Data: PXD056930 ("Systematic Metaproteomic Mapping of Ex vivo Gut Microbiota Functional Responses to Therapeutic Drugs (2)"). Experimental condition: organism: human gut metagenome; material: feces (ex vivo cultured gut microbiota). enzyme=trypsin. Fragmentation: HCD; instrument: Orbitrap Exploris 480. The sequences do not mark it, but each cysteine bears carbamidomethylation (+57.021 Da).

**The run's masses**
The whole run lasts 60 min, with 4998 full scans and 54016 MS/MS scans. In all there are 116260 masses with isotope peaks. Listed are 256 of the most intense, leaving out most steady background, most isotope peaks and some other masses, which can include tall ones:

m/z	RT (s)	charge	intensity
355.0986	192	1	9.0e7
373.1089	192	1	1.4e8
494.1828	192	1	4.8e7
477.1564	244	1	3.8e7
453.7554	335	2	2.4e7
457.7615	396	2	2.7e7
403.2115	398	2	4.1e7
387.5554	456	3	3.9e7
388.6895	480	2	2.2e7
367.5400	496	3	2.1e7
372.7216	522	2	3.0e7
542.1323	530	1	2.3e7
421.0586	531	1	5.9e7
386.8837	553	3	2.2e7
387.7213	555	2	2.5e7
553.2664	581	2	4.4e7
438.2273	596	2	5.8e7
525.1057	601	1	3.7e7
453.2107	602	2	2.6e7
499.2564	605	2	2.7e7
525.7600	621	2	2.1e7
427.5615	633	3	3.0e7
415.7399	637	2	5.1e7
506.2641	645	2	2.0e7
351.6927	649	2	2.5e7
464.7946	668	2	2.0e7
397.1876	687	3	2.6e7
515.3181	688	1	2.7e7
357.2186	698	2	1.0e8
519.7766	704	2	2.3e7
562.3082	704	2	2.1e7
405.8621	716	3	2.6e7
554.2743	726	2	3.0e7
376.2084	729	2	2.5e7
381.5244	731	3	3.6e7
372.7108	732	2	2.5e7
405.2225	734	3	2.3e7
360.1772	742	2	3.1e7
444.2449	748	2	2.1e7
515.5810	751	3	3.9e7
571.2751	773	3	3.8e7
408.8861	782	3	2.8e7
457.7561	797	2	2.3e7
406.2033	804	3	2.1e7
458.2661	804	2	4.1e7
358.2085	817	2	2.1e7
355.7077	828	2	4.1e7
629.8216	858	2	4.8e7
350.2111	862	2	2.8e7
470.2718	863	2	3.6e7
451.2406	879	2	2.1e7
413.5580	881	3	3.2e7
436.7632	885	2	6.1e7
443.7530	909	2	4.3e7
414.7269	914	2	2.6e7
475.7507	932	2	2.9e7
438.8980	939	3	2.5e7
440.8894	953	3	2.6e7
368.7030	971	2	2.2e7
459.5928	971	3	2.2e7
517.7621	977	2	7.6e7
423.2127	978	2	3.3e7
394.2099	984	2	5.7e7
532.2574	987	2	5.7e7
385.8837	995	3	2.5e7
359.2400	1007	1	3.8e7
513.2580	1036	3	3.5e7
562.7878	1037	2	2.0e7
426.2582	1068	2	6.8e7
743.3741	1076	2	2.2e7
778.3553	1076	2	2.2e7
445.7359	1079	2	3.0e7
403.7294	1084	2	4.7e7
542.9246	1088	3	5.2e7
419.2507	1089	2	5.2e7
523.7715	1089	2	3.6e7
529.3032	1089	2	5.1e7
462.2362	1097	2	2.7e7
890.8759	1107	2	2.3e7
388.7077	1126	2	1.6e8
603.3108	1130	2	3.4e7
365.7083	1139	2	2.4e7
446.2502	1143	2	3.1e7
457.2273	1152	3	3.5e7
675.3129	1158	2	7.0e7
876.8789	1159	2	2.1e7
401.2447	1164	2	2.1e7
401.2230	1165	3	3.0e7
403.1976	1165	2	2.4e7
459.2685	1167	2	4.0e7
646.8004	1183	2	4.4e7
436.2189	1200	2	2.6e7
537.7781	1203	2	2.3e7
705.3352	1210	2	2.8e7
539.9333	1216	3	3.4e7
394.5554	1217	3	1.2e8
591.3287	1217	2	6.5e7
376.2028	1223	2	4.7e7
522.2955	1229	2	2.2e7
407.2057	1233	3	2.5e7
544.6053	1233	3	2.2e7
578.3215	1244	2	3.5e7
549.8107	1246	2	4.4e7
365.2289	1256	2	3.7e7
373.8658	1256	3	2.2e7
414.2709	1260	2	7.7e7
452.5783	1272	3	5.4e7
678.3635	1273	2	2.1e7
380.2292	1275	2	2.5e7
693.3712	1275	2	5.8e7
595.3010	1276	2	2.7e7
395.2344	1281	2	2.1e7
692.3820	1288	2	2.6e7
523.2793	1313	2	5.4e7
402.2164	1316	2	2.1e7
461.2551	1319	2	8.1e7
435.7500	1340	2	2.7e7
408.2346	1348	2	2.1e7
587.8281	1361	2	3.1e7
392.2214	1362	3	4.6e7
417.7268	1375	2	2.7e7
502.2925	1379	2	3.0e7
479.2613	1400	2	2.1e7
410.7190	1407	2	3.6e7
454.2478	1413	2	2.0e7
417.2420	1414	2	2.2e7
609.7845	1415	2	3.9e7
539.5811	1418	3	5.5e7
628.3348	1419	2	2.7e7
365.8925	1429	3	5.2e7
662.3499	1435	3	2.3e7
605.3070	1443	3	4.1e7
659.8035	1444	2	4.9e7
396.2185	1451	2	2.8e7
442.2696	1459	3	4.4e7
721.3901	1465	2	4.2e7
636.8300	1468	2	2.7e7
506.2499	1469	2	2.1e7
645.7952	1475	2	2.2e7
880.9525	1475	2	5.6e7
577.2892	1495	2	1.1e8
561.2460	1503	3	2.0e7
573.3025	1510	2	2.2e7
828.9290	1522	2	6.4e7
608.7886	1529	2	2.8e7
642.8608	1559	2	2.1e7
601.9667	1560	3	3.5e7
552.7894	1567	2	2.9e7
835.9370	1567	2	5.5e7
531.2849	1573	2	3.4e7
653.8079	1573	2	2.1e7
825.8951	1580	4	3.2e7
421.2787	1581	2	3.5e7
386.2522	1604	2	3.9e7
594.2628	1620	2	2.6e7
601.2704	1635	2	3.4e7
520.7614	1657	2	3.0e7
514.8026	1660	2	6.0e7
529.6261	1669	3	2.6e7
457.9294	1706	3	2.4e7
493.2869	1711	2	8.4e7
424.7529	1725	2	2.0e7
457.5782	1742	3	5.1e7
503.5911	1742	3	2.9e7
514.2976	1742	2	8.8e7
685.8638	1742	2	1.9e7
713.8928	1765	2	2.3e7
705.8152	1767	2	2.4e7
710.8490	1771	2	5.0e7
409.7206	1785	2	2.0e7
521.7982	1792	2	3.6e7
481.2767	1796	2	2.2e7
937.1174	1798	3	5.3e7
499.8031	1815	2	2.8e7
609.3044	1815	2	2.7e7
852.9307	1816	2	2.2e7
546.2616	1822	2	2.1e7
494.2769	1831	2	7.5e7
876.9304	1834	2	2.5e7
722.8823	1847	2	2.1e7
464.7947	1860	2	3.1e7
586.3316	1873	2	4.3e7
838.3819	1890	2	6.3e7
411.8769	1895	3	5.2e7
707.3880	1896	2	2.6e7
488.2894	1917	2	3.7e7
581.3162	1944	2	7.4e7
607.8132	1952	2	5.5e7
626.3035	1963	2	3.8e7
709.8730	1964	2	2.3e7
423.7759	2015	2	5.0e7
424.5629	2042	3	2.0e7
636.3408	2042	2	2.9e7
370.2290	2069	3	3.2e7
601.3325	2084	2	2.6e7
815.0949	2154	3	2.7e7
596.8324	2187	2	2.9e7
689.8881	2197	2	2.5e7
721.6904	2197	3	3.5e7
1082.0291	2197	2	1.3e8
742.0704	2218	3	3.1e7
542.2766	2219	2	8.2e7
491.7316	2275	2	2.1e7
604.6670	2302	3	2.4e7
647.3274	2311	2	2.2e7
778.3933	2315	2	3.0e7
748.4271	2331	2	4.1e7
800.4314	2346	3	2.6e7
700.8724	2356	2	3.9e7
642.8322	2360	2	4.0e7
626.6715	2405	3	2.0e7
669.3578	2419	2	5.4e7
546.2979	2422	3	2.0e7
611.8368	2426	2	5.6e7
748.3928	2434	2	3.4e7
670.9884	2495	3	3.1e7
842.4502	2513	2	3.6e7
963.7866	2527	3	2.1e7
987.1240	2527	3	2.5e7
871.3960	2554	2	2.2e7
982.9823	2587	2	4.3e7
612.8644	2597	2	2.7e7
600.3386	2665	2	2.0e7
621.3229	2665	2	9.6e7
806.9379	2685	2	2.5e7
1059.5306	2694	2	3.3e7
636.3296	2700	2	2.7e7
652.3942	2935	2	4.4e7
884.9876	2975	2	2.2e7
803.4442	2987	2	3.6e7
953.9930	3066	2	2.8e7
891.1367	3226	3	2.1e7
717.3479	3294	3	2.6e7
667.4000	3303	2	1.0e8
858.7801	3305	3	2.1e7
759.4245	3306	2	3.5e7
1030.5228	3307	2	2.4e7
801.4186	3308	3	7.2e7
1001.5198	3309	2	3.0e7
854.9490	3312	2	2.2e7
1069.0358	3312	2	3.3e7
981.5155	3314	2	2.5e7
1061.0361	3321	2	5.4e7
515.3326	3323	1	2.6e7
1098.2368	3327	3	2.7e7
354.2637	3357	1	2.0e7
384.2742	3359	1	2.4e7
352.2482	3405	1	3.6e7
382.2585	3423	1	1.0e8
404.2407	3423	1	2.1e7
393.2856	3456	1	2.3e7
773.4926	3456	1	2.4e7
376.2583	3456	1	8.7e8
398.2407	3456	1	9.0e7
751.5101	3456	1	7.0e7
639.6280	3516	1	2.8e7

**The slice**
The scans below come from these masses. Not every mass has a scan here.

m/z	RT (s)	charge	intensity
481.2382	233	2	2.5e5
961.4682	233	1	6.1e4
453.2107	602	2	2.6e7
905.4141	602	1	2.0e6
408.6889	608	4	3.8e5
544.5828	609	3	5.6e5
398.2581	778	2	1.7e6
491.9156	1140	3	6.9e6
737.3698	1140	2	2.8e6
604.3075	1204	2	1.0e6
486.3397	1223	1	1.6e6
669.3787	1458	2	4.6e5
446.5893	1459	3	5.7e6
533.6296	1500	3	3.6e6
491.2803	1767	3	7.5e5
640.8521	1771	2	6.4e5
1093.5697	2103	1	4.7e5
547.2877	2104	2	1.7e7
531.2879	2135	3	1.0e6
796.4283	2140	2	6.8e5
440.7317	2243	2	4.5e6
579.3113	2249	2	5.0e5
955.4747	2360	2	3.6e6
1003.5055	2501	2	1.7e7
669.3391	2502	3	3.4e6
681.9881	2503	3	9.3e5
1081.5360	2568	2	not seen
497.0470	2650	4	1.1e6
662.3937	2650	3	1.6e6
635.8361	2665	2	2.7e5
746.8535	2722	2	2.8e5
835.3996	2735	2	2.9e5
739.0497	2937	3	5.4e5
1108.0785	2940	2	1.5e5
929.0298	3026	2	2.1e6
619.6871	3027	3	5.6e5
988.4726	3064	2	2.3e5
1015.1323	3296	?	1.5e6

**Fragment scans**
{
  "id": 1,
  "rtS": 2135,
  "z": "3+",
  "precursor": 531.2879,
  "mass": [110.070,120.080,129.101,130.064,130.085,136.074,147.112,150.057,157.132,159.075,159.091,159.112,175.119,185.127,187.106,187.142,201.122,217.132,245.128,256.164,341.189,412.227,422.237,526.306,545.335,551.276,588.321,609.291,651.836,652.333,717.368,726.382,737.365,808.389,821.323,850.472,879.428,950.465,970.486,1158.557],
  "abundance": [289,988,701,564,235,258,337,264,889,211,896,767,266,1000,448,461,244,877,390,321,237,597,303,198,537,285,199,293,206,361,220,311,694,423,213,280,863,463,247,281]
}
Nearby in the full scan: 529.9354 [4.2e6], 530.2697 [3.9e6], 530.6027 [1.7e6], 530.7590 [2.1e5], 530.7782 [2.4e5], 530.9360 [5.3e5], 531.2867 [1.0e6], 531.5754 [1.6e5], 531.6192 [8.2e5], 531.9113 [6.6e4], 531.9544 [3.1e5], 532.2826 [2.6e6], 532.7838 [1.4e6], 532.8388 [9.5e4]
Assigned peaks: y1 +R (175.12), y5 (609.29), y7 +LK (850.47), b2 +GT (159.08), y11-18^2 (651.84), y11-17^2 (652.33), Imm-Y (136.07)
Peptide matches:
1. GTIQNDILKEYAAR - 90%

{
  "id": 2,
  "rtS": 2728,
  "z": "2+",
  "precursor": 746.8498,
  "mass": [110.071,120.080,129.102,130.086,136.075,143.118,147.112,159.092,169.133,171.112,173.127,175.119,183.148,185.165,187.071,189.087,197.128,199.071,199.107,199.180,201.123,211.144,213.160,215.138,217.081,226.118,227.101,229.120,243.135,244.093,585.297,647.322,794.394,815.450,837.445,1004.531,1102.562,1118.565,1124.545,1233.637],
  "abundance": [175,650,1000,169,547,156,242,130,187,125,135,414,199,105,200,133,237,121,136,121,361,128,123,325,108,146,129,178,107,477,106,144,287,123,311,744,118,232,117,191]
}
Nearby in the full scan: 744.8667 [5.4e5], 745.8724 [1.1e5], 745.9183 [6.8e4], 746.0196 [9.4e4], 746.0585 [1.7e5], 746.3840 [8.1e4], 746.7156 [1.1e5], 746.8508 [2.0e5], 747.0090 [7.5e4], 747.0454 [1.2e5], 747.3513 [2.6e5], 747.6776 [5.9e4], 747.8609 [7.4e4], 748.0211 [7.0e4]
Assigned peaks: y1 +R (175.12), y5 (647.32), y6 +F (794.39), y8 +PI (1004.53), y9 +N (1118.57), b2 +DA (187.07), b3 +G (244.09), Imm-F (120.08)
Peptide matches:
1. DAGMNPIFQLACR - 90%

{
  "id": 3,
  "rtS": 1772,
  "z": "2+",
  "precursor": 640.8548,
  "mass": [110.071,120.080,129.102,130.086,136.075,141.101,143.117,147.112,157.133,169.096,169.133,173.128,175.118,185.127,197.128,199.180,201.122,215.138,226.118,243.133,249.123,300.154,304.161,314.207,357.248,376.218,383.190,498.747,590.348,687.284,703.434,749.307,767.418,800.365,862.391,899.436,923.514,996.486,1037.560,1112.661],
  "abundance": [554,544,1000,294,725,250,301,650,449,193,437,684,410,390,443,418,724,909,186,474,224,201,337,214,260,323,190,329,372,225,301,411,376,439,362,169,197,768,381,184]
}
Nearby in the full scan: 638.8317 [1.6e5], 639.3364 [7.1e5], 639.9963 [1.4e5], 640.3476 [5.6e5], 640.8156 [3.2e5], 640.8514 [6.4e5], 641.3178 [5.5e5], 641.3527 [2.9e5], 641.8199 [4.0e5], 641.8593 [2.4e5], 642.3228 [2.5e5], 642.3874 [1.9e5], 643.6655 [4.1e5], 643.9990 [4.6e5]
Assigned peaks: y1 +K (147.11), y3 +PL (357.25), y7 (767.42), b2 +LA (185.13), b3 +D (300.15), y1-18 (129.10), y1-17 (130.09), b4-18 (383.19), a2 (157.13), Imm-H (110.07)
Peptide matches:
1. LADTIAAHMPLK - 90%
Probably co-isolated: LENGYLTISAAK/2 at m/z 640.35, with b2 (243.13), y4 (376.22), y6 (590.35), y7 (703.43), y9 (923.51), y10 (1037.56)

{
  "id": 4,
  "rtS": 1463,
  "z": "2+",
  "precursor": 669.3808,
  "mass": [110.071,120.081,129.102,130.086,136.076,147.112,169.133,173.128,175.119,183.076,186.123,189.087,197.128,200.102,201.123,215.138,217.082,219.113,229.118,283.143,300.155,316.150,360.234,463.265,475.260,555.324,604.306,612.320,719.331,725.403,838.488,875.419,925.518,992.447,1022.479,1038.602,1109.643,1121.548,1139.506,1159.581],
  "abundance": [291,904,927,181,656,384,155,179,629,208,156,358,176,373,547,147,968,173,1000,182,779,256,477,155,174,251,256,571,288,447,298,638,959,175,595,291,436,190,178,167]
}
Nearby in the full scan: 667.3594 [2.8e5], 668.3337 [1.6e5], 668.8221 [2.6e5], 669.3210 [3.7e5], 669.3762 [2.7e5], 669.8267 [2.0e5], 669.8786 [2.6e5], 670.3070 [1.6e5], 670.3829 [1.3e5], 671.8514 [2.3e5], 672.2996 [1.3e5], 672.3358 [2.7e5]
Assigned peaks: y1 +R (175.12), y3 +GK (360.23), y4 +D (475.26), y5 +H (612.32), y6 +I (725.40), y7 +L (838.49), y8 +S (925.52), y8^2 (463.27), y9 +L (1038.60), y10 +A (1109.64), y10^2 (555.32), b2 +VE (229.12), b3 +A (300.16), a2 (201.12), GK internal (186.12), Imm-H (110.07)
Peptide matches:
1. VEALSLIHDGKR - 99%

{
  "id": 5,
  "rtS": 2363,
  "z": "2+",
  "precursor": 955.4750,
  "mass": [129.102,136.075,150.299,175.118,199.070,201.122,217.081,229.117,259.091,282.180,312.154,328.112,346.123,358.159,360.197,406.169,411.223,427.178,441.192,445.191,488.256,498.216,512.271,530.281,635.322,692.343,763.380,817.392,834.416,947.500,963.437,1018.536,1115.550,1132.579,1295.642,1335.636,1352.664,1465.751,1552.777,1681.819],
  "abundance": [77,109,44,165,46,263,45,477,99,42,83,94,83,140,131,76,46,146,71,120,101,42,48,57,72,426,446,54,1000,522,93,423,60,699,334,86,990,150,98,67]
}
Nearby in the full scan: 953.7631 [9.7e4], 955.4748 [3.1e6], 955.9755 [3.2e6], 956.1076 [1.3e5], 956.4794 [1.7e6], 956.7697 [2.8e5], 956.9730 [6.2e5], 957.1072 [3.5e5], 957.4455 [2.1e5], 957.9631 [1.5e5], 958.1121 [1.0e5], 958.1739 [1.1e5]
Assigned peaks: y1 +R (175.12), y3 +GQ (360.20), y4 +Q (488.26), y5 +F (635.32), y6 +G (692.34), y7 +A (763.38), y8 +A (834.42), y9 +I (947.50), y10 +A (1018.54), y11 +N (1132.58), y12 +Y (1295.64), y13 +G (1352.66), y14 +L (1465.75), y15 +S (1552.78), y16 +E (1681.82), b2 +VE (229.12), b3 +E (358.16), b4 +S (445.19), b9 (963.44), y8-17 (817.39), y11-17 (1115.55), y13-17 (1335.64), b4-18 (427.18), a2 (201.12), ES-18 internal (199.07), ES internal (217.08), EE internal (259.09), EES-18 internal (328.11), EES internal (346.12), GYNA internal (406.17), Imm-Y (136.08)
Peptide matches:
1. VEESLGYNAIAAGFQGQR - 99%

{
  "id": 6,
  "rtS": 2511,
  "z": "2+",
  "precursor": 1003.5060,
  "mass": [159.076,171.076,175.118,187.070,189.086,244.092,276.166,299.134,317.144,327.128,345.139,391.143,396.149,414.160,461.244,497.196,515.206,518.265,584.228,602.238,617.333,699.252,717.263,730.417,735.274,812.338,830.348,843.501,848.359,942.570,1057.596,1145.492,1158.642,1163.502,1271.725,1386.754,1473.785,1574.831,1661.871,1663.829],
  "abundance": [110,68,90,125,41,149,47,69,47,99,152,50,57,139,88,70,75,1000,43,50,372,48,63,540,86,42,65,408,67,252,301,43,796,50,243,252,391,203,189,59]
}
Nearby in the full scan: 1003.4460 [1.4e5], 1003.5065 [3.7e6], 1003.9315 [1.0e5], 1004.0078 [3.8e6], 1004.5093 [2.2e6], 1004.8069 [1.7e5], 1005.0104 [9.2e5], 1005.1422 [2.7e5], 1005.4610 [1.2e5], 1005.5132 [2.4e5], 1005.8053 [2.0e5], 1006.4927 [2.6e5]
Assigned peaks: y1 +R (175.12), y2 +T (276.17), y4 +GQ (461.24), y5 +G (518.27), y6 +V (617.33), y7 +L (730.42), y8 +I (843.50), y9 +V (942.57), y10 +D (1057.60), y11 +T (1158.64), y12 +I (1271.73), y13 +D (1386.75), y14 +S (1473.79), y15 +T (1574.83), y16 +S (1661.87), b2 +DA (187.07), b3 +G (244.09), b4 +T (345.14), b8 (735.27), b9 +I (848.36), b12 +TDV (1163.50), b4-18 (327.13), b5-18 (414.16), b6-18 (515.21), b7-18 (602.24), b8-18 (717.26), b9-18 (830.35), b12-18 (1145.49), a2 (159.08), a4 (317.14), TS-18 internal (171.08), TS internal (189.09), STSD internal (391.14)
Peptide matches:
1. DAGTSTSDITDVILVGGQTR - 99%

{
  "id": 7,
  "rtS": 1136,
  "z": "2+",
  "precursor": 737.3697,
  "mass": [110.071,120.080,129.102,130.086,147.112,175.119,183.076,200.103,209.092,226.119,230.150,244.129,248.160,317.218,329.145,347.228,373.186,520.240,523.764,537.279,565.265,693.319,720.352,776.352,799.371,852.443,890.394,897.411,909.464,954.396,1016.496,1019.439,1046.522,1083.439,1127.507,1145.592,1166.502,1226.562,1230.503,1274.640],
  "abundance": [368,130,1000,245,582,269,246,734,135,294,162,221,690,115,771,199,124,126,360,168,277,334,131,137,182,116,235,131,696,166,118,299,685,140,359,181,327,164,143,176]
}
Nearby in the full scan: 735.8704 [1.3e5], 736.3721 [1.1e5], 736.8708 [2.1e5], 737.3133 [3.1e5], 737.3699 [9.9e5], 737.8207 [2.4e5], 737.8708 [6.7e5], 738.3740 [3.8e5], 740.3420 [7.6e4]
Assigned peaks: y1 +K (147.11), y2 +T (248.16), y3 +V (347.23), y7 (852.44), y8 +G (909.46), y9 +H (1046.52), y9^2 (523.76), y10 +V (1145.59), y11 +E (1274.64), b2 +AQ (200.10), b3 +E (329.15), b5 +VH (565.27), b8 +GFQ (897.41), b10 +TE (1127.51), b11 +V (1226.56), y1-18 (129.10), y1-17 (130.09), y2-18 (230.15), b2-17 (183.08), a5 (537.28), Imm-H (110.07), Imm-F (120.08)
Peptide matches:
1. AQEVHGFQTEVTK - 99%
Probably co-isolated: DKFENM[Oxidation]GACMVR/2 at m/z 737.32, with y1 (175.12), b2 (244.13), b4 (520.24), y6 (693.32), y8 (954.40), y9 (1083.44), y10 (1230.50)

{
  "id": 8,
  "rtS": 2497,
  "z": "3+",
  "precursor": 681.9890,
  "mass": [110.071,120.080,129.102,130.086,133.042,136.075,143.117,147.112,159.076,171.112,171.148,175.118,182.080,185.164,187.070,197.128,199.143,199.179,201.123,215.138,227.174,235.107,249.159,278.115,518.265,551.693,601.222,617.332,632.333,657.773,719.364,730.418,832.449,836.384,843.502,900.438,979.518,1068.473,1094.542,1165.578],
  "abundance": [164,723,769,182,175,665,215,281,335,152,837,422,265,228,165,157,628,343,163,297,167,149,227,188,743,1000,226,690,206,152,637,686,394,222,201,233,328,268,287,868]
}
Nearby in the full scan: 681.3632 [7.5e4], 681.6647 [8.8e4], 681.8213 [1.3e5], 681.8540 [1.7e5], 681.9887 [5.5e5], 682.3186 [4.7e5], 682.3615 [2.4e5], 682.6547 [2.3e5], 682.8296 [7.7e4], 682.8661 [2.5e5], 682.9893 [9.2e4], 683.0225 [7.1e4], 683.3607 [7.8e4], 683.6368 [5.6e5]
Assigned peaks: y1 +R (175.12), y5 (518.27), y6 +V (617.33), y7 +L (730.42), y8 +I (843.50), b2 +DA (187.07), a2 (159.08)
Peptide matches:
1. DAGTSTSDITDVILVGGQTR with a calcium ion in place of two protons (+37.947 Da); the site is not settled - 40%

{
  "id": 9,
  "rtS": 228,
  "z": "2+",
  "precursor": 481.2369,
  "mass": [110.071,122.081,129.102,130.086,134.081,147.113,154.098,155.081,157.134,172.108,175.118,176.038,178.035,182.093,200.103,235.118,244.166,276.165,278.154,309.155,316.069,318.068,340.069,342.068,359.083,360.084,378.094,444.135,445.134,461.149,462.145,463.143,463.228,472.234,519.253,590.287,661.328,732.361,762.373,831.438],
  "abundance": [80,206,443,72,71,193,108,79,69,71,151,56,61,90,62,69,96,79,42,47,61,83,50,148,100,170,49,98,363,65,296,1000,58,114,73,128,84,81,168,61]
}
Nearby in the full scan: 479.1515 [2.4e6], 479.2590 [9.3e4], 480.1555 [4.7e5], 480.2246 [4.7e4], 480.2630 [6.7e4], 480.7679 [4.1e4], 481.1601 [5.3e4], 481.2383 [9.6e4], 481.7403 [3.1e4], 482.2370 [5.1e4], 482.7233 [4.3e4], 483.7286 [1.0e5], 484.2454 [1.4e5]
Assigned peaks: y1 +R (175.12), y2 +T (276.17), y4 +NE (519.25), y5 +A (590.29), y6 +A (661.33), y7 +T (762.37), b2 +QA (200.10), b2-18 (182.09), a2 (172.11), precursor-18^2 (472.23)
Peptide matches:
1. QATAANETR - 99%

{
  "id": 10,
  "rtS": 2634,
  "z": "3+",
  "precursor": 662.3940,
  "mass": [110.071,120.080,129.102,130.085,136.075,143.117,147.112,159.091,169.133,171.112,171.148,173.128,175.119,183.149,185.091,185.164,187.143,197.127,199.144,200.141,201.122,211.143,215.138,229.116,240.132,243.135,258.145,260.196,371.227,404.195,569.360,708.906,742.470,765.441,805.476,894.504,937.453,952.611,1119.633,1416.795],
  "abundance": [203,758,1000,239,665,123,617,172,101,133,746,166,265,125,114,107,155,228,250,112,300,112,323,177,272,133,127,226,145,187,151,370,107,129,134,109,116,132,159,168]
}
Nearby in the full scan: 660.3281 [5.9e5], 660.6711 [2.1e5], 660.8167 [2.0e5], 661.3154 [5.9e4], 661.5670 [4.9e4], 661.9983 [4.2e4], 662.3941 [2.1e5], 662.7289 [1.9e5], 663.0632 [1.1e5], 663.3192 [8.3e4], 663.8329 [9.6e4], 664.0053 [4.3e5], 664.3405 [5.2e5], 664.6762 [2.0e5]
Assigned peaks: y1 +K (147.11), y2 +L (260.20), y3^2 +I (187.14), y7 (805.48), y10 +ADK (1119.63), y13 +PSI (1416.80), y13^2 (708.91), y14^2 +L (765.44), b2 +VV (199.14), b5 +EKL (569.36), y1-18 (129.10), y1-17 (130.09), a2 (171.15), IG-28 internal (143.12), IG internal (171.11), SI-28 internal (173.13), LP-28 internal (183.15), PS internal (185.09), SI internal (201.12), LP internal (211.14), VE internal (229.12), EK-18 internal (240.13), EK internal (258.15), EKL internal (371.23), Imm-F (120.08)
Peptide matches:
1. VVEKLPSIADKDIGFILK - 90%

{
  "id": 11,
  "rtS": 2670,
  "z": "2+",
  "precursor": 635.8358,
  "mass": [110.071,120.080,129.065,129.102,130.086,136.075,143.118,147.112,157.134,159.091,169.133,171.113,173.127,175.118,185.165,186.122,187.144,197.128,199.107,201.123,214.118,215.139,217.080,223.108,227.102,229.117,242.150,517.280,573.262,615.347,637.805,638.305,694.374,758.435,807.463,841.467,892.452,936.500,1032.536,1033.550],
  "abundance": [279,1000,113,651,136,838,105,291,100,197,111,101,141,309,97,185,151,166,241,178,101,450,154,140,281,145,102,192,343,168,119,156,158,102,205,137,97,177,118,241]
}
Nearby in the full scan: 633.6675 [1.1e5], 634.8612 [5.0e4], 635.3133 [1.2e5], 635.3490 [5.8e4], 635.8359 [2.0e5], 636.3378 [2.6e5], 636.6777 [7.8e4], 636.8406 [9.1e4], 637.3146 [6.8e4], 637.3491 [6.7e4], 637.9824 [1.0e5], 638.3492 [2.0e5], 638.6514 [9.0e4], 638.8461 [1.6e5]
Assigned peaks: none
Peptide matches: unknown

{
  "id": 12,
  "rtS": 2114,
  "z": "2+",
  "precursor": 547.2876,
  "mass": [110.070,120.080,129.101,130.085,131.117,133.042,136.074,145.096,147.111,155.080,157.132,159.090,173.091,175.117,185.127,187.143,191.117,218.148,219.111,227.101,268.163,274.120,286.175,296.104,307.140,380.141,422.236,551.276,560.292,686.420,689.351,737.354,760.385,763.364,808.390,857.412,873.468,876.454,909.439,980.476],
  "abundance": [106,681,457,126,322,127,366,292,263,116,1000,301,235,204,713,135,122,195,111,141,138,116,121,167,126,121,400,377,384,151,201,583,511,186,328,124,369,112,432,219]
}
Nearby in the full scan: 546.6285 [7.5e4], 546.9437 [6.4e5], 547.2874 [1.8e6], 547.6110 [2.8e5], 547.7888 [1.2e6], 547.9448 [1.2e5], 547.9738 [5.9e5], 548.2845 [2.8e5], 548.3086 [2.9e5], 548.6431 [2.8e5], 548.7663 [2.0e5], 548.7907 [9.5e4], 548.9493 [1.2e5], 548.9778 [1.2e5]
Assigned peaks: y1 +K (147.11), y2 +A (218.15), y4 +GF (422.24), y5 +E (551.28), y6 +W (737.35), y7 +A (808.39), y8 +T (909.44), y9 +A (980.48), b2 +LA (185.13), b3 +T (286.18), y1-18 (129.10), y1-17 (130.09), b3-18 (268.16), a2 (157.13), AT-28 internal (145.10), AT-18 internal (155.08), AT internal (173.09), FA-28 internal (191.12), FA internal (219.11), Imm-F (120.08), Imm-W (159.09)
Peptide matches:
1. LATAWEGFAK - 99%

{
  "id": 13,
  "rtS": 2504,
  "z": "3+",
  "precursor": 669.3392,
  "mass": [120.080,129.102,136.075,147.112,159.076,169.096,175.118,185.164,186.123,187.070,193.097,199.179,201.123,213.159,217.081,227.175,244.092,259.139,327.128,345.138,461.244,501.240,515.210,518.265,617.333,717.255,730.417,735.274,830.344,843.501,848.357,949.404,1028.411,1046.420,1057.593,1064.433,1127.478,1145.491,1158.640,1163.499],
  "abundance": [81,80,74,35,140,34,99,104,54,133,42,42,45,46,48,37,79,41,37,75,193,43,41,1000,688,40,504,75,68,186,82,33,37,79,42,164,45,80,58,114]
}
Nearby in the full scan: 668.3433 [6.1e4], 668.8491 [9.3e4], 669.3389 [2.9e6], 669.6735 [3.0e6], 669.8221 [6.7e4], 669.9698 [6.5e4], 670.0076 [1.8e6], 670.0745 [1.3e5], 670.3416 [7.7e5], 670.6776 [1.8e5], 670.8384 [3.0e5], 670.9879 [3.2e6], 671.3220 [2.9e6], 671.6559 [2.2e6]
Same neutral mass as scan 6, at another charge and at about the same time. Shared peaks include that scan's y1, y4, y5, y6, y7, y8, y10 and y11.
Assigned peaks: y1 +R (175.12), y4 +GQT (461.24), y5 +G (518.27), y6 +V (617.33), y7 +L (730.42), y8 +I (843.50), y10 +DV (1057.59), y11 +T (1158.64), b2 +DA (187.07), b3 +G (244.09), b4 +T (345.14), b8 (735.27), b9 +I (848.36), b10 +T (949.40), b11 +D (1064.43), b12 +V (1163.50), y2-17 (259.14), y5-17 (501.24), b4-18 (327.13), b6-18 (515.21), b9-18 (830.34), b11-18 (1046.42), b12-18 (1145.49), a2 (159.08), VI-28 internal (185.16), IL-28 internal (199.18), VI internal (213.16), TD internal (217.08), IL internal (227.18)
Peptide matches:
1. DAGTSTSDITDVILVGGQTR - 99%

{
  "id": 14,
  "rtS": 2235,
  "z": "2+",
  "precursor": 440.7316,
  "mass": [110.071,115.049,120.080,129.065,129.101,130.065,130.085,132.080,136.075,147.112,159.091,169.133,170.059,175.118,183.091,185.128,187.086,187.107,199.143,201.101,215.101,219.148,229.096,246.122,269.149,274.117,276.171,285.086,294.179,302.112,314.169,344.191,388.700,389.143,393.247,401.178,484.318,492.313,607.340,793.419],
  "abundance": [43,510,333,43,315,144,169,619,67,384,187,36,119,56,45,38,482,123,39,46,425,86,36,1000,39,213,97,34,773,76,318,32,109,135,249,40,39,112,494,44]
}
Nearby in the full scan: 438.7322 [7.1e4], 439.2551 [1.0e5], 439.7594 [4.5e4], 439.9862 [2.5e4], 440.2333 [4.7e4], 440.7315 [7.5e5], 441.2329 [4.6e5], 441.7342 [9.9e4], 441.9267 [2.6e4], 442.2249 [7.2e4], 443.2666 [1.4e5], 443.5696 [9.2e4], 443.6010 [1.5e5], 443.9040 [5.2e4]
Assigned peaks: y1 +K (147.11), y2 +F (294.18), y3 +V (393.25), y4 +V (492.31), y5 +D (607.34), y6 +W (793.42), b2 +SW (274.12), b3 +D (389.14), y1-18 (129.10), y1-17 (130.09), y2-18 (276.17), y6-17^2 (388.70), a2 (246.12), DV-28 internal (187.11), VV internal (199.14), DV internal (215.10), WD internal (302.11), DVV internal (314.17), WDV internal (401.18), Imm-F (120.08), Imm-W (159.09)
Peptide matches:
1. SWDVVFK - 99%

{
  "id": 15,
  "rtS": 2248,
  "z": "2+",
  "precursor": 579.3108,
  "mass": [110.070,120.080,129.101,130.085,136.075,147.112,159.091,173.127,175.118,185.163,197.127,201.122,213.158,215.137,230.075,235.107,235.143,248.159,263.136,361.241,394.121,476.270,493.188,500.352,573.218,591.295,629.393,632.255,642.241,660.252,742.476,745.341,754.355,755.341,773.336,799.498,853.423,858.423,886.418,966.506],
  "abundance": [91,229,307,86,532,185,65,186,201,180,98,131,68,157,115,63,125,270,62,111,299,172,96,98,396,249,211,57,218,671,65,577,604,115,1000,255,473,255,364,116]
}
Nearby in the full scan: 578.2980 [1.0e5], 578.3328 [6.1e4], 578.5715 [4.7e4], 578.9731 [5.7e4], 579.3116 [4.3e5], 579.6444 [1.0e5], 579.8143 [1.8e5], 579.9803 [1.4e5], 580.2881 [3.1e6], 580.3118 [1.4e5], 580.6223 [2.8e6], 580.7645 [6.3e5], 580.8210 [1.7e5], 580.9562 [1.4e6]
Assigned peaks: y1 +R (175.12), y4 +LLV (500.35), y5 +E (629.39), y6 +I (742.48), y7 +G (799.50), b3 +GGD (230.08)
Peptide matches:
1. GGDEGIELLVR - 90%
Probably co-isolated: DRGEDSLIVYDDLTK/3 at m/z 580.29, with y1 (147.11), y2 (248.16), y3 (361.24), y4 (476.27), b5 (573.22), y5 (591.30), b6 (660.25), y6 (754.36), b7 (773.34), y7 (853.42), b8 (886.42), y8 (966.51)

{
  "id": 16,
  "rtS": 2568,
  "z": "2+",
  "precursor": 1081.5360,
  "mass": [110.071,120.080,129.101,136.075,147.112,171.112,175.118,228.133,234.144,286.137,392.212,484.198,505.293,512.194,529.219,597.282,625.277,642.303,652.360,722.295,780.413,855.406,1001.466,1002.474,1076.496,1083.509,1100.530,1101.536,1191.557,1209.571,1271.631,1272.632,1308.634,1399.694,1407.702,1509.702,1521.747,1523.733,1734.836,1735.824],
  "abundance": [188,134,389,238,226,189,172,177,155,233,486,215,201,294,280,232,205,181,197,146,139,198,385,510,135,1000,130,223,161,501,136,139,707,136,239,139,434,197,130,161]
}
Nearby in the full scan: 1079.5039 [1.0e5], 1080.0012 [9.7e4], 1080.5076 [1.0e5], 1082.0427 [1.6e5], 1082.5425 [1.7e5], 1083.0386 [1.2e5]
Assigned peaks: y1 +R (175.12), y9 (1002.47), y10 +V (1101.54), y12 +AV (1271.63), y13 +Q (1399.69), b3 +DGI (286.14), y10-18 (1083.51), Imm-Y (136.08), y12 13C (1272.63)
Peptide matches:
1. DGIISNYQAVVPSTWN[Deamidated]SGPR - 55%

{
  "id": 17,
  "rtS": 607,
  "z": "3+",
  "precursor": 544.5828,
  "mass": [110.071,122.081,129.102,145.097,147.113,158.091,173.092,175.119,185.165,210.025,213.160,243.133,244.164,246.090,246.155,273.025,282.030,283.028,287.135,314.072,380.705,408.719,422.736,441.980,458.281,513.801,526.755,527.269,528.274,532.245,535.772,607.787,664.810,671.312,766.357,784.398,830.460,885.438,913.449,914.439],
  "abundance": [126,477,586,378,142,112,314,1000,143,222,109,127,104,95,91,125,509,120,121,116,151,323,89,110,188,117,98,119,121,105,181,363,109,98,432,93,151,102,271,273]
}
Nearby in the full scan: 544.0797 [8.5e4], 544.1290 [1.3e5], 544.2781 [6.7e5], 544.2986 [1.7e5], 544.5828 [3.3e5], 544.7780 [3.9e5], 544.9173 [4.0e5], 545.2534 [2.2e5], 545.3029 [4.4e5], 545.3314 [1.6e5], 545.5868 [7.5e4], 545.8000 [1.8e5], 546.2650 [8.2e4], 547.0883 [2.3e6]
Assigned peaks: y1 +R (175.12), y6 (532.25), y8 +PH (766.36), y12^2 (607.79), y13^2 +N (664.81), b2 +TA (173.09), y1-17 (158.09), a2 (145.10), Imm-H (110.07)
Peptide matches:
1. TAMNPVDHPHGGGEGR - 90%

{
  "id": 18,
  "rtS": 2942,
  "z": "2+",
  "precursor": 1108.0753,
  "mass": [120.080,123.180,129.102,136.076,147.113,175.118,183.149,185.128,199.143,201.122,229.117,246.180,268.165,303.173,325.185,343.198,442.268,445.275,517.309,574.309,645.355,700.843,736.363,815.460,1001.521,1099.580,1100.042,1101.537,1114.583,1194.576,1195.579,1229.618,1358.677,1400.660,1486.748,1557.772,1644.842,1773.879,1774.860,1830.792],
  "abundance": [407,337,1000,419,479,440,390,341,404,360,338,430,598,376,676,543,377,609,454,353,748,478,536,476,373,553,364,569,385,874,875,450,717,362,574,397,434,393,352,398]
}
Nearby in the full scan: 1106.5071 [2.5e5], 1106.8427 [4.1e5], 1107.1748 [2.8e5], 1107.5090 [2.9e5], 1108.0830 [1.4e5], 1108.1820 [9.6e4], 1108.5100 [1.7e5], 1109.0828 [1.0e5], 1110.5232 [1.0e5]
Assigned peaks: y1 +K (147.11), y2 +V (246.18), y4 +AQ (445.28), y6 +AE (645.36), y8 +AV (815.46), y10 +AD (1001.52), y12 +DI (1229.62), y13 +E (1358.68), y16 +SAK (1644.84), y17 +E (1773.88), b2 +AL (185.13), b4 +SA (343.20), b5 +V (442.27), b11 (1101.54), b14^2 +IAD (700.84), b15^2 +A (736.36), y1-18 (129.10), b4-18 (325.19), LS internal (201.12), VE internal (229.12)
Peptide matches:
1. ALSAVESAKEDIADAVAEAQVK - 99%

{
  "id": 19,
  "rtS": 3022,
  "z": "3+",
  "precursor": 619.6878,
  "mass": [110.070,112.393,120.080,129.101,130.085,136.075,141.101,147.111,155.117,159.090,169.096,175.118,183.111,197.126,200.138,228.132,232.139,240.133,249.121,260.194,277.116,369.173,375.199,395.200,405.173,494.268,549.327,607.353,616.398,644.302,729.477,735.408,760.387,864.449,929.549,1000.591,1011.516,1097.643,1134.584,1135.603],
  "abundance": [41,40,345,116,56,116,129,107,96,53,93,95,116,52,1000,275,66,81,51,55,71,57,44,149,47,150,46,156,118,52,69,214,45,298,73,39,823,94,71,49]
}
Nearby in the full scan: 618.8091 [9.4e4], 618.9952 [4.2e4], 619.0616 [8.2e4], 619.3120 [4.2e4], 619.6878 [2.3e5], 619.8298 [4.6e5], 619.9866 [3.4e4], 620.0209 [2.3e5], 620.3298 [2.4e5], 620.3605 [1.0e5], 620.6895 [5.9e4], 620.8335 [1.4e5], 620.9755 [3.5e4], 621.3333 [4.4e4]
Assigned peaks: y1 +K (147.11), y2 +I (260.19), y6 (616.40), y7 +L (729.48), y9 +AE (929.55), y10 +A (1000.59), y11 +P (1097.64), y11^2 (549.33), b8 (760.39), y1-18 (129.10), y1-17 (130.09), b7-17 (644.30), Imm-F (120.08)
Peptide matches:
1. FGGTLANVPAAELGSIVIK - 90%

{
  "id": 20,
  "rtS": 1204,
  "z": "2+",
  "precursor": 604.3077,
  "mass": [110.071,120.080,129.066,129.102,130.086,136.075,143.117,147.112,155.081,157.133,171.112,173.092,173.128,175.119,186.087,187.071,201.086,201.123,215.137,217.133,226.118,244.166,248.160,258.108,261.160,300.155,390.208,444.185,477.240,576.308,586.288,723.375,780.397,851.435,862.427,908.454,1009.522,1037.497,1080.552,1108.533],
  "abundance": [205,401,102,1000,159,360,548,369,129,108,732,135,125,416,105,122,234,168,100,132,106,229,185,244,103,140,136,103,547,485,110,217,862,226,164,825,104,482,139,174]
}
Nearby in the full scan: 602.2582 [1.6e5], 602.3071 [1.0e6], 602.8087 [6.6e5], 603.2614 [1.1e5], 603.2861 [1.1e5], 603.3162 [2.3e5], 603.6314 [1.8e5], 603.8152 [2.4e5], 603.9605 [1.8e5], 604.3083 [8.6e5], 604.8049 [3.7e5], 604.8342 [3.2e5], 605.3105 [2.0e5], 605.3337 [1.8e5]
Assigned peaks: y1 +R (175.12), y4 +ASG (390.21), y5 +S (477.24), y6 +V (576.31), y7 +F (723.38), y8 +G (780.40), y9 +A (851.44), y10 +G (908.45), y11 +E (1037.50), y12 +A (1108.53), b2 +VA (171.11), b3 +E (300.16), a2 (143.12), GA internal (129.07), AE-28 internal (173.09), GAG internal (186.09), EG internal (187.07), AE internal (201.09), AEG internal (258.11), Imm-F (120.08)
Peptide matches:
1. VAEGAGFVSASGR - 99%

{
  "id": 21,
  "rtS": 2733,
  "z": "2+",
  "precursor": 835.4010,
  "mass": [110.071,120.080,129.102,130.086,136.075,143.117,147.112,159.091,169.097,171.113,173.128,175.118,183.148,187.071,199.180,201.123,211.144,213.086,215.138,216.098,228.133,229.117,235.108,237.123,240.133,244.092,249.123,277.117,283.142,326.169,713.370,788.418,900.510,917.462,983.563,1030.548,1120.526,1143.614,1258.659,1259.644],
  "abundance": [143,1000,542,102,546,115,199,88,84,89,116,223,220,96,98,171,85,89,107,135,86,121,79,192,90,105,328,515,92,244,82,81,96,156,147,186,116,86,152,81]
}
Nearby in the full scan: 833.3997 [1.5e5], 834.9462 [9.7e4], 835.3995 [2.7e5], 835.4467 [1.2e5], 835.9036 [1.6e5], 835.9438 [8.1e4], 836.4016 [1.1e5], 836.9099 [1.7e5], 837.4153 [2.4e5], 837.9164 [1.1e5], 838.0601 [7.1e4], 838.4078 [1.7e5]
Assigned peaks: none
Peptide matches: no confident match

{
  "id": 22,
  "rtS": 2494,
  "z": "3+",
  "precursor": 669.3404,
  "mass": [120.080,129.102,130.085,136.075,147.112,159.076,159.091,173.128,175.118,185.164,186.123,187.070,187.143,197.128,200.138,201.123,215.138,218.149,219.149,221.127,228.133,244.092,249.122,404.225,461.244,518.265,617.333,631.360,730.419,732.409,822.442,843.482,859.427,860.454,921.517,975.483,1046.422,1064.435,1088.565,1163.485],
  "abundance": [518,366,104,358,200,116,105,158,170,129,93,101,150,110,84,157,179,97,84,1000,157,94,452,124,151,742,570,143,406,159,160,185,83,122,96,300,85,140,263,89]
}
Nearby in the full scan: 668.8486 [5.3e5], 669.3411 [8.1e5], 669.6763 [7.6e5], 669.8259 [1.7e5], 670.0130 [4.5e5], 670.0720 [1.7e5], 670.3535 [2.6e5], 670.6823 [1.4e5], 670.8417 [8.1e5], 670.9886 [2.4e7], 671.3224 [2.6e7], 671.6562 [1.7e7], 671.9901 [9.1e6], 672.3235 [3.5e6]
Same neutral mass as scan 6, in a different charge state and at about the same time. Shared peaks include scan 6's b2, b3, y1, y4, y5, y6 and y7.
Assigned peaks: y1 +R (175.12), y3 +QT (404.23), y4 +G (461.24), y5 +G (518.27), y6 +V (617.33), y7 +L (730.42), b2 +DA (187.07), b3 +G (244.09), b11 (1064.44), b11-18 (1046.42), a2 (159.08)
Peptide matches:
1. DAGTSTSDITDVILVGGQTR - 99%

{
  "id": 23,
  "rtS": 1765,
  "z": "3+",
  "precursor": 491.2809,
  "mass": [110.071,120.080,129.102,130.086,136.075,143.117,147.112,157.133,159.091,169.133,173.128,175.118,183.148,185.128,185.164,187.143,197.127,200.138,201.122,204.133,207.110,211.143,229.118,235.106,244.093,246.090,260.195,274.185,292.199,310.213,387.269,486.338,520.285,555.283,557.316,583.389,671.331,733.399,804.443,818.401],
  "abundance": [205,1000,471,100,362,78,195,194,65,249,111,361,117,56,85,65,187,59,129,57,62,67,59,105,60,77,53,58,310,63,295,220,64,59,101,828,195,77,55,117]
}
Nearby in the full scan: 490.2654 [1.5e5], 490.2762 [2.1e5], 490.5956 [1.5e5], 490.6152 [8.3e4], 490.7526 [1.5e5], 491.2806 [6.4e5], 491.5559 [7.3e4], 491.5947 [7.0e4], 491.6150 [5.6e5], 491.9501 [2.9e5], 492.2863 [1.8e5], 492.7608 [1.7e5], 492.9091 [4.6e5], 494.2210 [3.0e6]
Assigned peaks: y1 +R (175.12), y2 +V (274.19), y3 +I (387.27), y4 +V (486.34), y5 +P (583.39), y5^2 (292.20), b2 +AK (200.14), b7 (671.33), b8 +F (818.40), PV-28 internal (169.13), PV internal (197.13), VE-28 internal (201.12), VE internal (229.12), EGG internal (244.09), PVI internal (310.21), Imm-F (120.08)
Peptide matches:
1. AKVEGGEFAPVIVR - 99%

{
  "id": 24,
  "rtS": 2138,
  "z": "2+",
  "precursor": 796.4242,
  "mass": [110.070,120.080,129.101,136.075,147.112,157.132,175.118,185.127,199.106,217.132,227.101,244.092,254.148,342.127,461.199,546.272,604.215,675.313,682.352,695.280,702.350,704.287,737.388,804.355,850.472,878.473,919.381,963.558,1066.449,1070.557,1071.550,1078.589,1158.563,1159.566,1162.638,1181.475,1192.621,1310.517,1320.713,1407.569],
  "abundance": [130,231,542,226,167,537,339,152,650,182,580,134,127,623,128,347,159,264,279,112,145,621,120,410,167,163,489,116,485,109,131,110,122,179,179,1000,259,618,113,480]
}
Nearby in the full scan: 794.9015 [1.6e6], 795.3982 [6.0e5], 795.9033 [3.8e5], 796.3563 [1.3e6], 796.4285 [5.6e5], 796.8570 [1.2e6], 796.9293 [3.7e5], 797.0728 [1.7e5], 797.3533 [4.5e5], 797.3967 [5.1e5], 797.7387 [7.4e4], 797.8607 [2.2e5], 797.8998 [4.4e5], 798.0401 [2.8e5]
Assigned peaks: y1 +R (175.12), y6 (737.39), y7 +L (850.47), y8 +I (963.56), y9 +D (1078.59), y10 +N (1192.62), b3-18 (254.15), Imm-Y (136.08)
Peptide matches:
1. GTIQNDILKEYAAR - 90%
Probably co-isolated: ALPEDFDEEGWQR/2 at m/z 796.36, with b2 (185.13), y4 (546.27), y5 (675.31), y6 (804.36), y7 (919.38), y8 (1066.45), y9 (1181.48), y10 (1310.52), y11 (1407.57)

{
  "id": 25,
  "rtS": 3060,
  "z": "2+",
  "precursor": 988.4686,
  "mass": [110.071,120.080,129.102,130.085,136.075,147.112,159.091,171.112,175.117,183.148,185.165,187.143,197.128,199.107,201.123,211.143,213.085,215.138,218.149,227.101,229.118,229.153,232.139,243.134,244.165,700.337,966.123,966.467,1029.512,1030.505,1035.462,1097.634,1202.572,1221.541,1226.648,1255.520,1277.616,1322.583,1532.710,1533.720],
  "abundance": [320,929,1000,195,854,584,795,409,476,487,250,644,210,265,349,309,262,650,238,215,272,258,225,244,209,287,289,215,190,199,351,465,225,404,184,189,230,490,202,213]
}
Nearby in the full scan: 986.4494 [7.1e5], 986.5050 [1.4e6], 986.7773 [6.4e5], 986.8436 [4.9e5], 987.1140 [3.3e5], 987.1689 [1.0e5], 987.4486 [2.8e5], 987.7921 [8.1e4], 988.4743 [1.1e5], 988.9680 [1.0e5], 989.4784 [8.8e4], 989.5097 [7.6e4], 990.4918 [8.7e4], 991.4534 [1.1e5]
Assigned peaks: y1 +K (147.11), y9 (1035.46), y10 +W (1221.54), y11 +T (1322.58), y13 +PI (1532.71), b2 +TL (215.14), y1-18 (129.10), y1-17 (130.09), b2-18 (197.13), a2 (187.14), Imm-W (159.09), y13 13C (1533.72)
Peptide matches:
1. TLDNPITWDEMAEIAEK - 90%

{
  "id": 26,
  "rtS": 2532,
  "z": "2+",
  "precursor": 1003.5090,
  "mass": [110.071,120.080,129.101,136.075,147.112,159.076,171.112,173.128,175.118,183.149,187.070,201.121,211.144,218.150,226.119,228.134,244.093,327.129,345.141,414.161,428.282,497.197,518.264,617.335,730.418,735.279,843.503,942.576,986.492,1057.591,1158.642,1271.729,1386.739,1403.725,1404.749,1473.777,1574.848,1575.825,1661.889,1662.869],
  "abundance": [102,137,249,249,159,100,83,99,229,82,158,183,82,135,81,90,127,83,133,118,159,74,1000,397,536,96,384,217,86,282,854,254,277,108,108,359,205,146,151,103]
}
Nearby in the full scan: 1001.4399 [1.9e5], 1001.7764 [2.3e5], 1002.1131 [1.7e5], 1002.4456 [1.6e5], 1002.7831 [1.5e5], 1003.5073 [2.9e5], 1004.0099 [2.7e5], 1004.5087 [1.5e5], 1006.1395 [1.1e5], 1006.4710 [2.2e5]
Same neutral mass as scan 22, at another charge. Shared peaks include scan 22's b2, b3, y1, y5, y6 and y7.
Assigned peaks: y1 +R (175.12), y5 (518.26), y6 +V (617.34), y7 +L (730.42), y8 +I (843.50), y9 +V (942.58), y10 +D (1057.59), y11 +T (1158.64), y12 +I (1271.73), y13 +D (1386.74), y14 +S (1473.78), y15 +T (1574.85), y16 +S (1661.89), b2 +DA (187.07), b3 +G (244.09), b4 +T (345.14), b8 (735.28), b4-18 (327.13), b5-18 (414.16), a2 (159.08)
Peptide matches:
1. DAGTSTSDITDVILVGGQTR - 99%

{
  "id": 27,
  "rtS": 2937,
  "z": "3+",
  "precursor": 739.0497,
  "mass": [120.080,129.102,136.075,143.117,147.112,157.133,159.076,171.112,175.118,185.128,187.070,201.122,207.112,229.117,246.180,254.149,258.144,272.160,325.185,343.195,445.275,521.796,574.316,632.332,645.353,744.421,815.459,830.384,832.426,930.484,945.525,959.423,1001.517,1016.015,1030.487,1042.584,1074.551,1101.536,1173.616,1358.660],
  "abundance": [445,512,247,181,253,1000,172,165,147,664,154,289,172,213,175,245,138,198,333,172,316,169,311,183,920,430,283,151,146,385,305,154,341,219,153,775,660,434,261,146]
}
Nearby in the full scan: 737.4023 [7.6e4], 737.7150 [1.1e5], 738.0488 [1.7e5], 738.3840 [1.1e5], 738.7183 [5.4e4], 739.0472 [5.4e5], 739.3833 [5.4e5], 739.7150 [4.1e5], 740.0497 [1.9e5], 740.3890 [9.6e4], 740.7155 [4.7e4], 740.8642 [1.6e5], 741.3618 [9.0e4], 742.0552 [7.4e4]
Same neutral mass as scan 18, at another charge and at about the same time. Recurring here: that scan's b4, b11, y1, y2, y4, y6, y8 and y10.
Assigned peaks: y1 +K (147.11), y2 +V (246.18), y4 +AQ (445.28), y5 +E (574.32), y6 +A (645.35), y7 +V (744.42), y8 +A (815.46), y9 +D (930.48), y10 +A (1001.52), y20^2 (1016.02), b2 +AL (185.13), b3 +S (272.16), b4 +A (343.20), b11 (1101.54), y1-18 (129.10), b3-18 (254.15), b4-18 (325.19), a2 (157.13), AV-28 internal (143.12), SA internal (159.08), AV internal (171.11), AD internal (187.07), LS internal (201.12), VE internal (229.12), KE internal (258.14)
Peptide matches:
1. ALSAVESAKEDIADAVAEAQVK - 99%
Probably co-isolated: SFASRPSVLEVPSLLDTQLR/3 at m/z 739.07, with y1 (175.12), y5 (632.33), b8 (832.43), y8 (945.53), y9 (1042.58), b10 (1074.55), b11 (1173.62)

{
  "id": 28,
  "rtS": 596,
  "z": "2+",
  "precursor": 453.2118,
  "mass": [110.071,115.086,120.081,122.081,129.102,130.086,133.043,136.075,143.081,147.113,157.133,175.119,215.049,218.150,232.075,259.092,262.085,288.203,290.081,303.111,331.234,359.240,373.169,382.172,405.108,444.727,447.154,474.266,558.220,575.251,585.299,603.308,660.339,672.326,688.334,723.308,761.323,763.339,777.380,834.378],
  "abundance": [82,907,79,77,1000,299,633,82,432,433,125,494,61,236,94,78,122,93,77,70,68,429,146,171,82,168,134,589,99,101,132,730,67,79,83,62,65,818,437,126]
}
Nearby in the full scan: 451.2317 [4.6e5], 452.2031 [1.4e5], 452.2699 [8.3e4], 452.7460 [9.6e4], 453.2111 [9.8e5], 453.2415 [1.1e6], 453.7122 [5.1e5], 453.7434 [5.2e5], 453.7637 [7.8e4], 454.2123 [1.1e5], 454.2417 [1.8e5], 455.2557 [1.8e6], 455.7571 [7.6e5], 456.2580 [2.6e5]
Assigned peaks: y1 +R (175.12), y2 +I (288.20), y3 +A (359.24), y4 +D (474.27), y5 +E (603.31), y6 +C (763.34), y6^2 (382.17), y7 +A (834.38), b2 +AA (143.08), b3 +C (303.11), y5-18 (585.30), y6-18^2 (373.17), a2 (115.09), AC internal (232.08), CE-28 internal (262.09), CE internal (290.08), CED internal (405.11), Imm-C(cam) (133.04)
Peptide matches:
1. AACEDAIR - 99%
Probably co-isolated: KGMEEIAK/2 at m/z 453.24, with y1 (147.11), y2 (218.15), y3 (331.23), b5 (575.25), b6 (688.33), y7 (777.38)

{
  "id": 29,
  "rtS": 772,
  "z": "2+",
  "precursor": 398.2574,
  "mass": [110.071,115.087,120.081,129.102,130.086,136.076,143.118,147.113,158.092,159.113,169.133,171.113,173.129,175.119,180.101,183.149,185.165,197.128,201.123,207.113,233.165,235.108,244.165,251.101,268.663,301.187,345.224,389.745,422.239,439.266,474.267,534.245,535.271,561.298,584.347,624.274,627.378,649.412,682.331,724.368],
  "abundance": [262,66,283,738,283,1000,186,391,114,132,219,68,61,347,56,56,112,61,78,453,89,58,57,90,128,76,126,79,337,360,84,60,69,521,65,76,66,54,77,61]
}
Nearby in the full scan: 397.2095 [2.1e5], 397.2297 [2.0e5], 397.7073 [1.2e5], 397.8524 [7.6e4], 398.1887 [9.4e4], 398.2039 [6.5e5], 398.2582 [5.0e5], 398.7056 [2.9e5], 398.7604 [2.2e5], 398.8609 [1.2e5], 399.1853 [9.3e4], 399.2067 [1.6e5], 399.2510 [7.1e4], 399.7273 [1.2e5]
Assigned peaks: y1 +K (147.11), b4 (439.27), b5^2 +P (268.66), b6 +L (649.41), y1-18 (129.10), y1-17 (130.09), b4-17 (422.24), precursor-17^2 (389.75)
Peptide matches:
1. KNPVPLK - 25%

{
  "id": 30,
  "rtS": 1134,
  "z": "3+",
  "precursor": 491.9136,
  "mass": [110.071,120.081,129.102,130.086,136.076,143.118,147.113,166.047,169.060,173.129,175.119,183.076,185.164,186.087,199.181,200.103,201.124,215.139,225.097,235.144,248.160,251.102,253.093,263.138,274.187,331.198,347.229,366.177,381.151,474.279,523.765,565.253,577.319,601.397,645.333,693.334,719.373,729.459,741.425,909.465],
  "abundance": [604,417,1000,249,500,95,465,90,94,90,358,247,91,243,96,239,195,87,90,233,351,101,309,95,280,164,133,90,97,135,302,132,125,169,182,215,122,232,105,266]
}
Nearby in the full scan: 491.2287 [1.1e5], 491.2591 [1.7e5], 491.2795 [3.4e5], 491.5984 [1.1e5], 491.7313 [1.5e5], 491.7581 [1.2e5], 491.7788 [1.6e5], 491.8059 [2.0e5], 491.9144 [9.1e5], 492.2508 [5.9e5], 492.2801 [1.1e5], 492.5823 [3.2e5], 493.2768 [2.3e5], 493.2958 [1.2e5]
The same neutral mass as scan 7, at another charge and at about the same time. The peaks in common include that scan's b2, y1, y2, y3, y8 and y9^2.
Assigned peaks: y1 +K (147.11), y2 +T (248.16), y3 +V (347.23), y5 +TE (577.32), y8 +GFQ (909.47), y9^2 +H (523.77), b2 +AQ (200.10), y1-18 (129.10), y1-17 (130.09), y12-17^2 (693.33), b2-17 (183.08), EVH internal (366.18), Imm-H (110.07), Imm-F (120.08)
Peptide matches:
1. AQEVHGFQTEVTK - 99%

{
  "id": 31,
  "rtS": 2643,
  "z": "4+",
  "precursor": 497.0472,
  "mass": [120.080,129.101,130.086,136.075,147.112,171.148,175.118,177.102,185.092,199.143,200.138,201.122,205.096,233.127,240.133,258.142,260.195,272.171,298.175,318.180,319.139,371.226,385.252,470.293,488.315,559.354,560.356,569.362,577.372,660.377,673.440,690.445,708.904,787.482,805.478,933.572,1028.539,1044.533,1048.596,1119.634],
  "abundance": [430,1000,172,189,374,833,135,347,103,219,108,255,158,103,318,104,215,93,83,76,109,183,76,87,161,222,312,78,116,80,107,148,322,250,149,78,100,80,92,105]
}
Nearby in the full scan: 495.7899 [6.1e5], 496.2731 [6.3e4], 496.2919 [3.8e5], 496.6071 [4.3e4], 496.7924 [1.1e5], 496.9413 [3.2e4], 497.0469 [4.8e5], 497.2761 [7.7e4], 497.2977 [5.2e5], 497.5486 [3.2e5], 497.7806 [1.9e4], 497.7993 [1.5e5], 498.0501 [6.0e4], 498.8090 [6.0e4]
The same neutral mass as scan 10, at another charge and at about the same time. Shared peaks include scan 10's b2, b5, y1, y2, y7, y10 and y13^2.
Assigned peaks: y1 +K (147.11), y2 +L (260.20), y5 +GFI (577.37), y6 +I (690.45), y7 +D (805.48), y8 +K (933.57), y9 +D (1048.60), y10 +A (1119.63), y12^2 +SI (660.38), y13^2 +P (708.90), b2 +VV (199.14), b5 +EKL (569.36), y1-18 (129.10), y1-17 (130.09), a2 (171.15), GF-28 internal (177.10), PS internal (185.09), SI internal (201.12), GF internal (205.10), EK-18 internal (240.13), EK internal (258.14), LPS internal (298.18), IGF internal (318.18), EKL internal (371.23), VEKL internal (470.29), Imm-F (120.08)
Peptide matches:
1. VVEKLPSIADKDIGFILK - 99%

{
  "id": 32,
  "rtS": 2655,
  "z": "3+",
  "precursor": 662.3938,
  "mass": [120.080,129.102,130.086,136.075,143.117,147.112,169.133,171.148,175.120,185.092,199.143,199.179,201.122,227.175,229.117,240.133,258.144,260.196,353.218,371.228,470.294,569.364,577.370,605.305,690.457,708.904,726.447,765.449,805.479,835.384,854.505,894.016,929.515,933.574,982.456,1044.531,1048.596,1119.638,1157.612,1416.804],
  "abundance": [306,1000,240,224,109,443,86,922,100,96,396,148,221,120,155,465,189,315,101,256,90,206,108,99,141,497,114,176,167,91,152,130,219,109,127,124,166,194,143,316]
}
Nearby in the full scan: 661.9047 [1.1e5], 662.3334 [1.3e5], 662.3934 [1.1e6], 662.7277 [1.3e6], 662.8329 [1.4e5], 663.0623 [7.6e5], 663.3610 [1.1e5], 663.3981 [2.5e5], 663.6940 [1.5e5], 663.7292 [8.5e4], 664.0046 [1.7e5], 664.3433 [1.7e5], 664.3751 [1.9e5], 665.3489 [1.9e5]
Same neutral mass as scan 31, at another charge and at about the same time. Shared peaks include that scan's y2, y5, y6, y7, y8, y9, y10 and y13^2.
Assigned peaks: y1 +K (147.11), y2 +L (260.20), y5 +GFI (577.37), y6 +I (690.46), y7 +D (805.48), y8 +K (933.57), y9 +D (1048.60), y10 +A (1119.64), y13 +PSI (1416.80), y13^2 (708.90), y14^2 +L (765.45), y16^2 +EK (894.02), b2 +VV (199.14), b5 +EKL (569.36), y1-18 (129.10), y1-17 (130.09), a2 (171.15), PS internal (185.09), IL-28 internal (199.18), SI internal (201.12), IL internal (227.18), VE internal (229.12), EK-18 internal (240.13), EK internal (258.14), EKL-18 internal (353.22), EKL internal (371.23), VEKL internal (470.29), Imm-F (120.08)
Peptide matches:
1. VVEKLPSIADKDIGFILK - 99%

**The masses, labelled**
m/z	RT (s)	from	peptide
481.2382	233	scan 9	QATAANETR
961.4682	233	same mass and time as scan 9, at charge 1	QATAANETR
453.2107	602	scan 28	AACEDAIR
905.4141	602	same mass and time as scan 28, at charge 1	AACEDAIR
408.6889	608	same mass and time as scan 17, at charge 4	TAMNPVDHPHGGGEGR
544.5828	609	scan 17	TAMNPVDHPHGGGEGR
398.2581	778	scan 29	KNPVPLK (only a guess)
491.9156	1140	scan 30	AQEVHGFQTEVTK
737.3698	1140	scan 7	AQEVHGFQTEVTK
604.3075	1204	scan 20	VAEGAGFVSASGR
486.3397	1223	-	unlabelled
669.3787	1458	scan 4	VEALSLIHDGKR
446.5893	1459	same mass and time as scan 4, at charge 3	VEALSLIHDGKR
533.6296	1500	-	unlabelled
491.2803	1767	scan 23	AKVEGGEFAPVIVR
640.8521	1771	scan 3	LADTIAAHMPLK
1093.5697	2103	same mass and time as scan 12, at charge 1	LATAWEGFAK
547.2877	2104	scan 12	LATAWEGFAK
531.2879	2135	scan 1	GTIQNDILKEYAAR
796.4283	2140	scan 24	GTIQNDILKEYAAR
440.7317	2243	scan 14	SWDVVFK
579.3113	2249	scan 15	GGDEGIELLVR
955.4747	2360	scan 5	VEESLGYNAIAAGFQGQR
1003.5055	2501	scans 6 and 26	DAGTSTSDITDVILVGGQTR
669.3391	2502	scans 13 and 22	DAGTSTSDITDVILVGGQTR
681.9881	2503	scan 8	DAGTSTSDITDVILVGGQTR with a calcium ion in place of two protons (+37.947 Da); the site is not settled (only a guess)
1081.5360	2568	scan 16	DGIISNYQAVVPSTWN[Deamidated]SGPR (uncertain)
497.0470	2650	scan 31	VVEKLPSIADKDIGFILK
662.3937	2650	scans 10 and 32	VVEKLPSIADKDIGFILK
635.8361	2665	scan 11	unlabelled
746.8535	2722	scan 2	DAGMNPIFQLACR
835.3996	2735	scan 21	unlabelled
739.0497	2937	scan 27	ALSAVESAKEDIADAVAEAQVK
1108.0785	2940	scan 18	ALSAVESAKEDIADAVAEAQVK
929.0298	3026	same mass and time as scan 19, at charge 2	FGGTLANVPAAELGSIVIK
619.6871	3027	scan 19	FGGTLANVPAAELGSIVIK
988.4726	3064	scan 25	TLDNPITWDEMAEIAEK
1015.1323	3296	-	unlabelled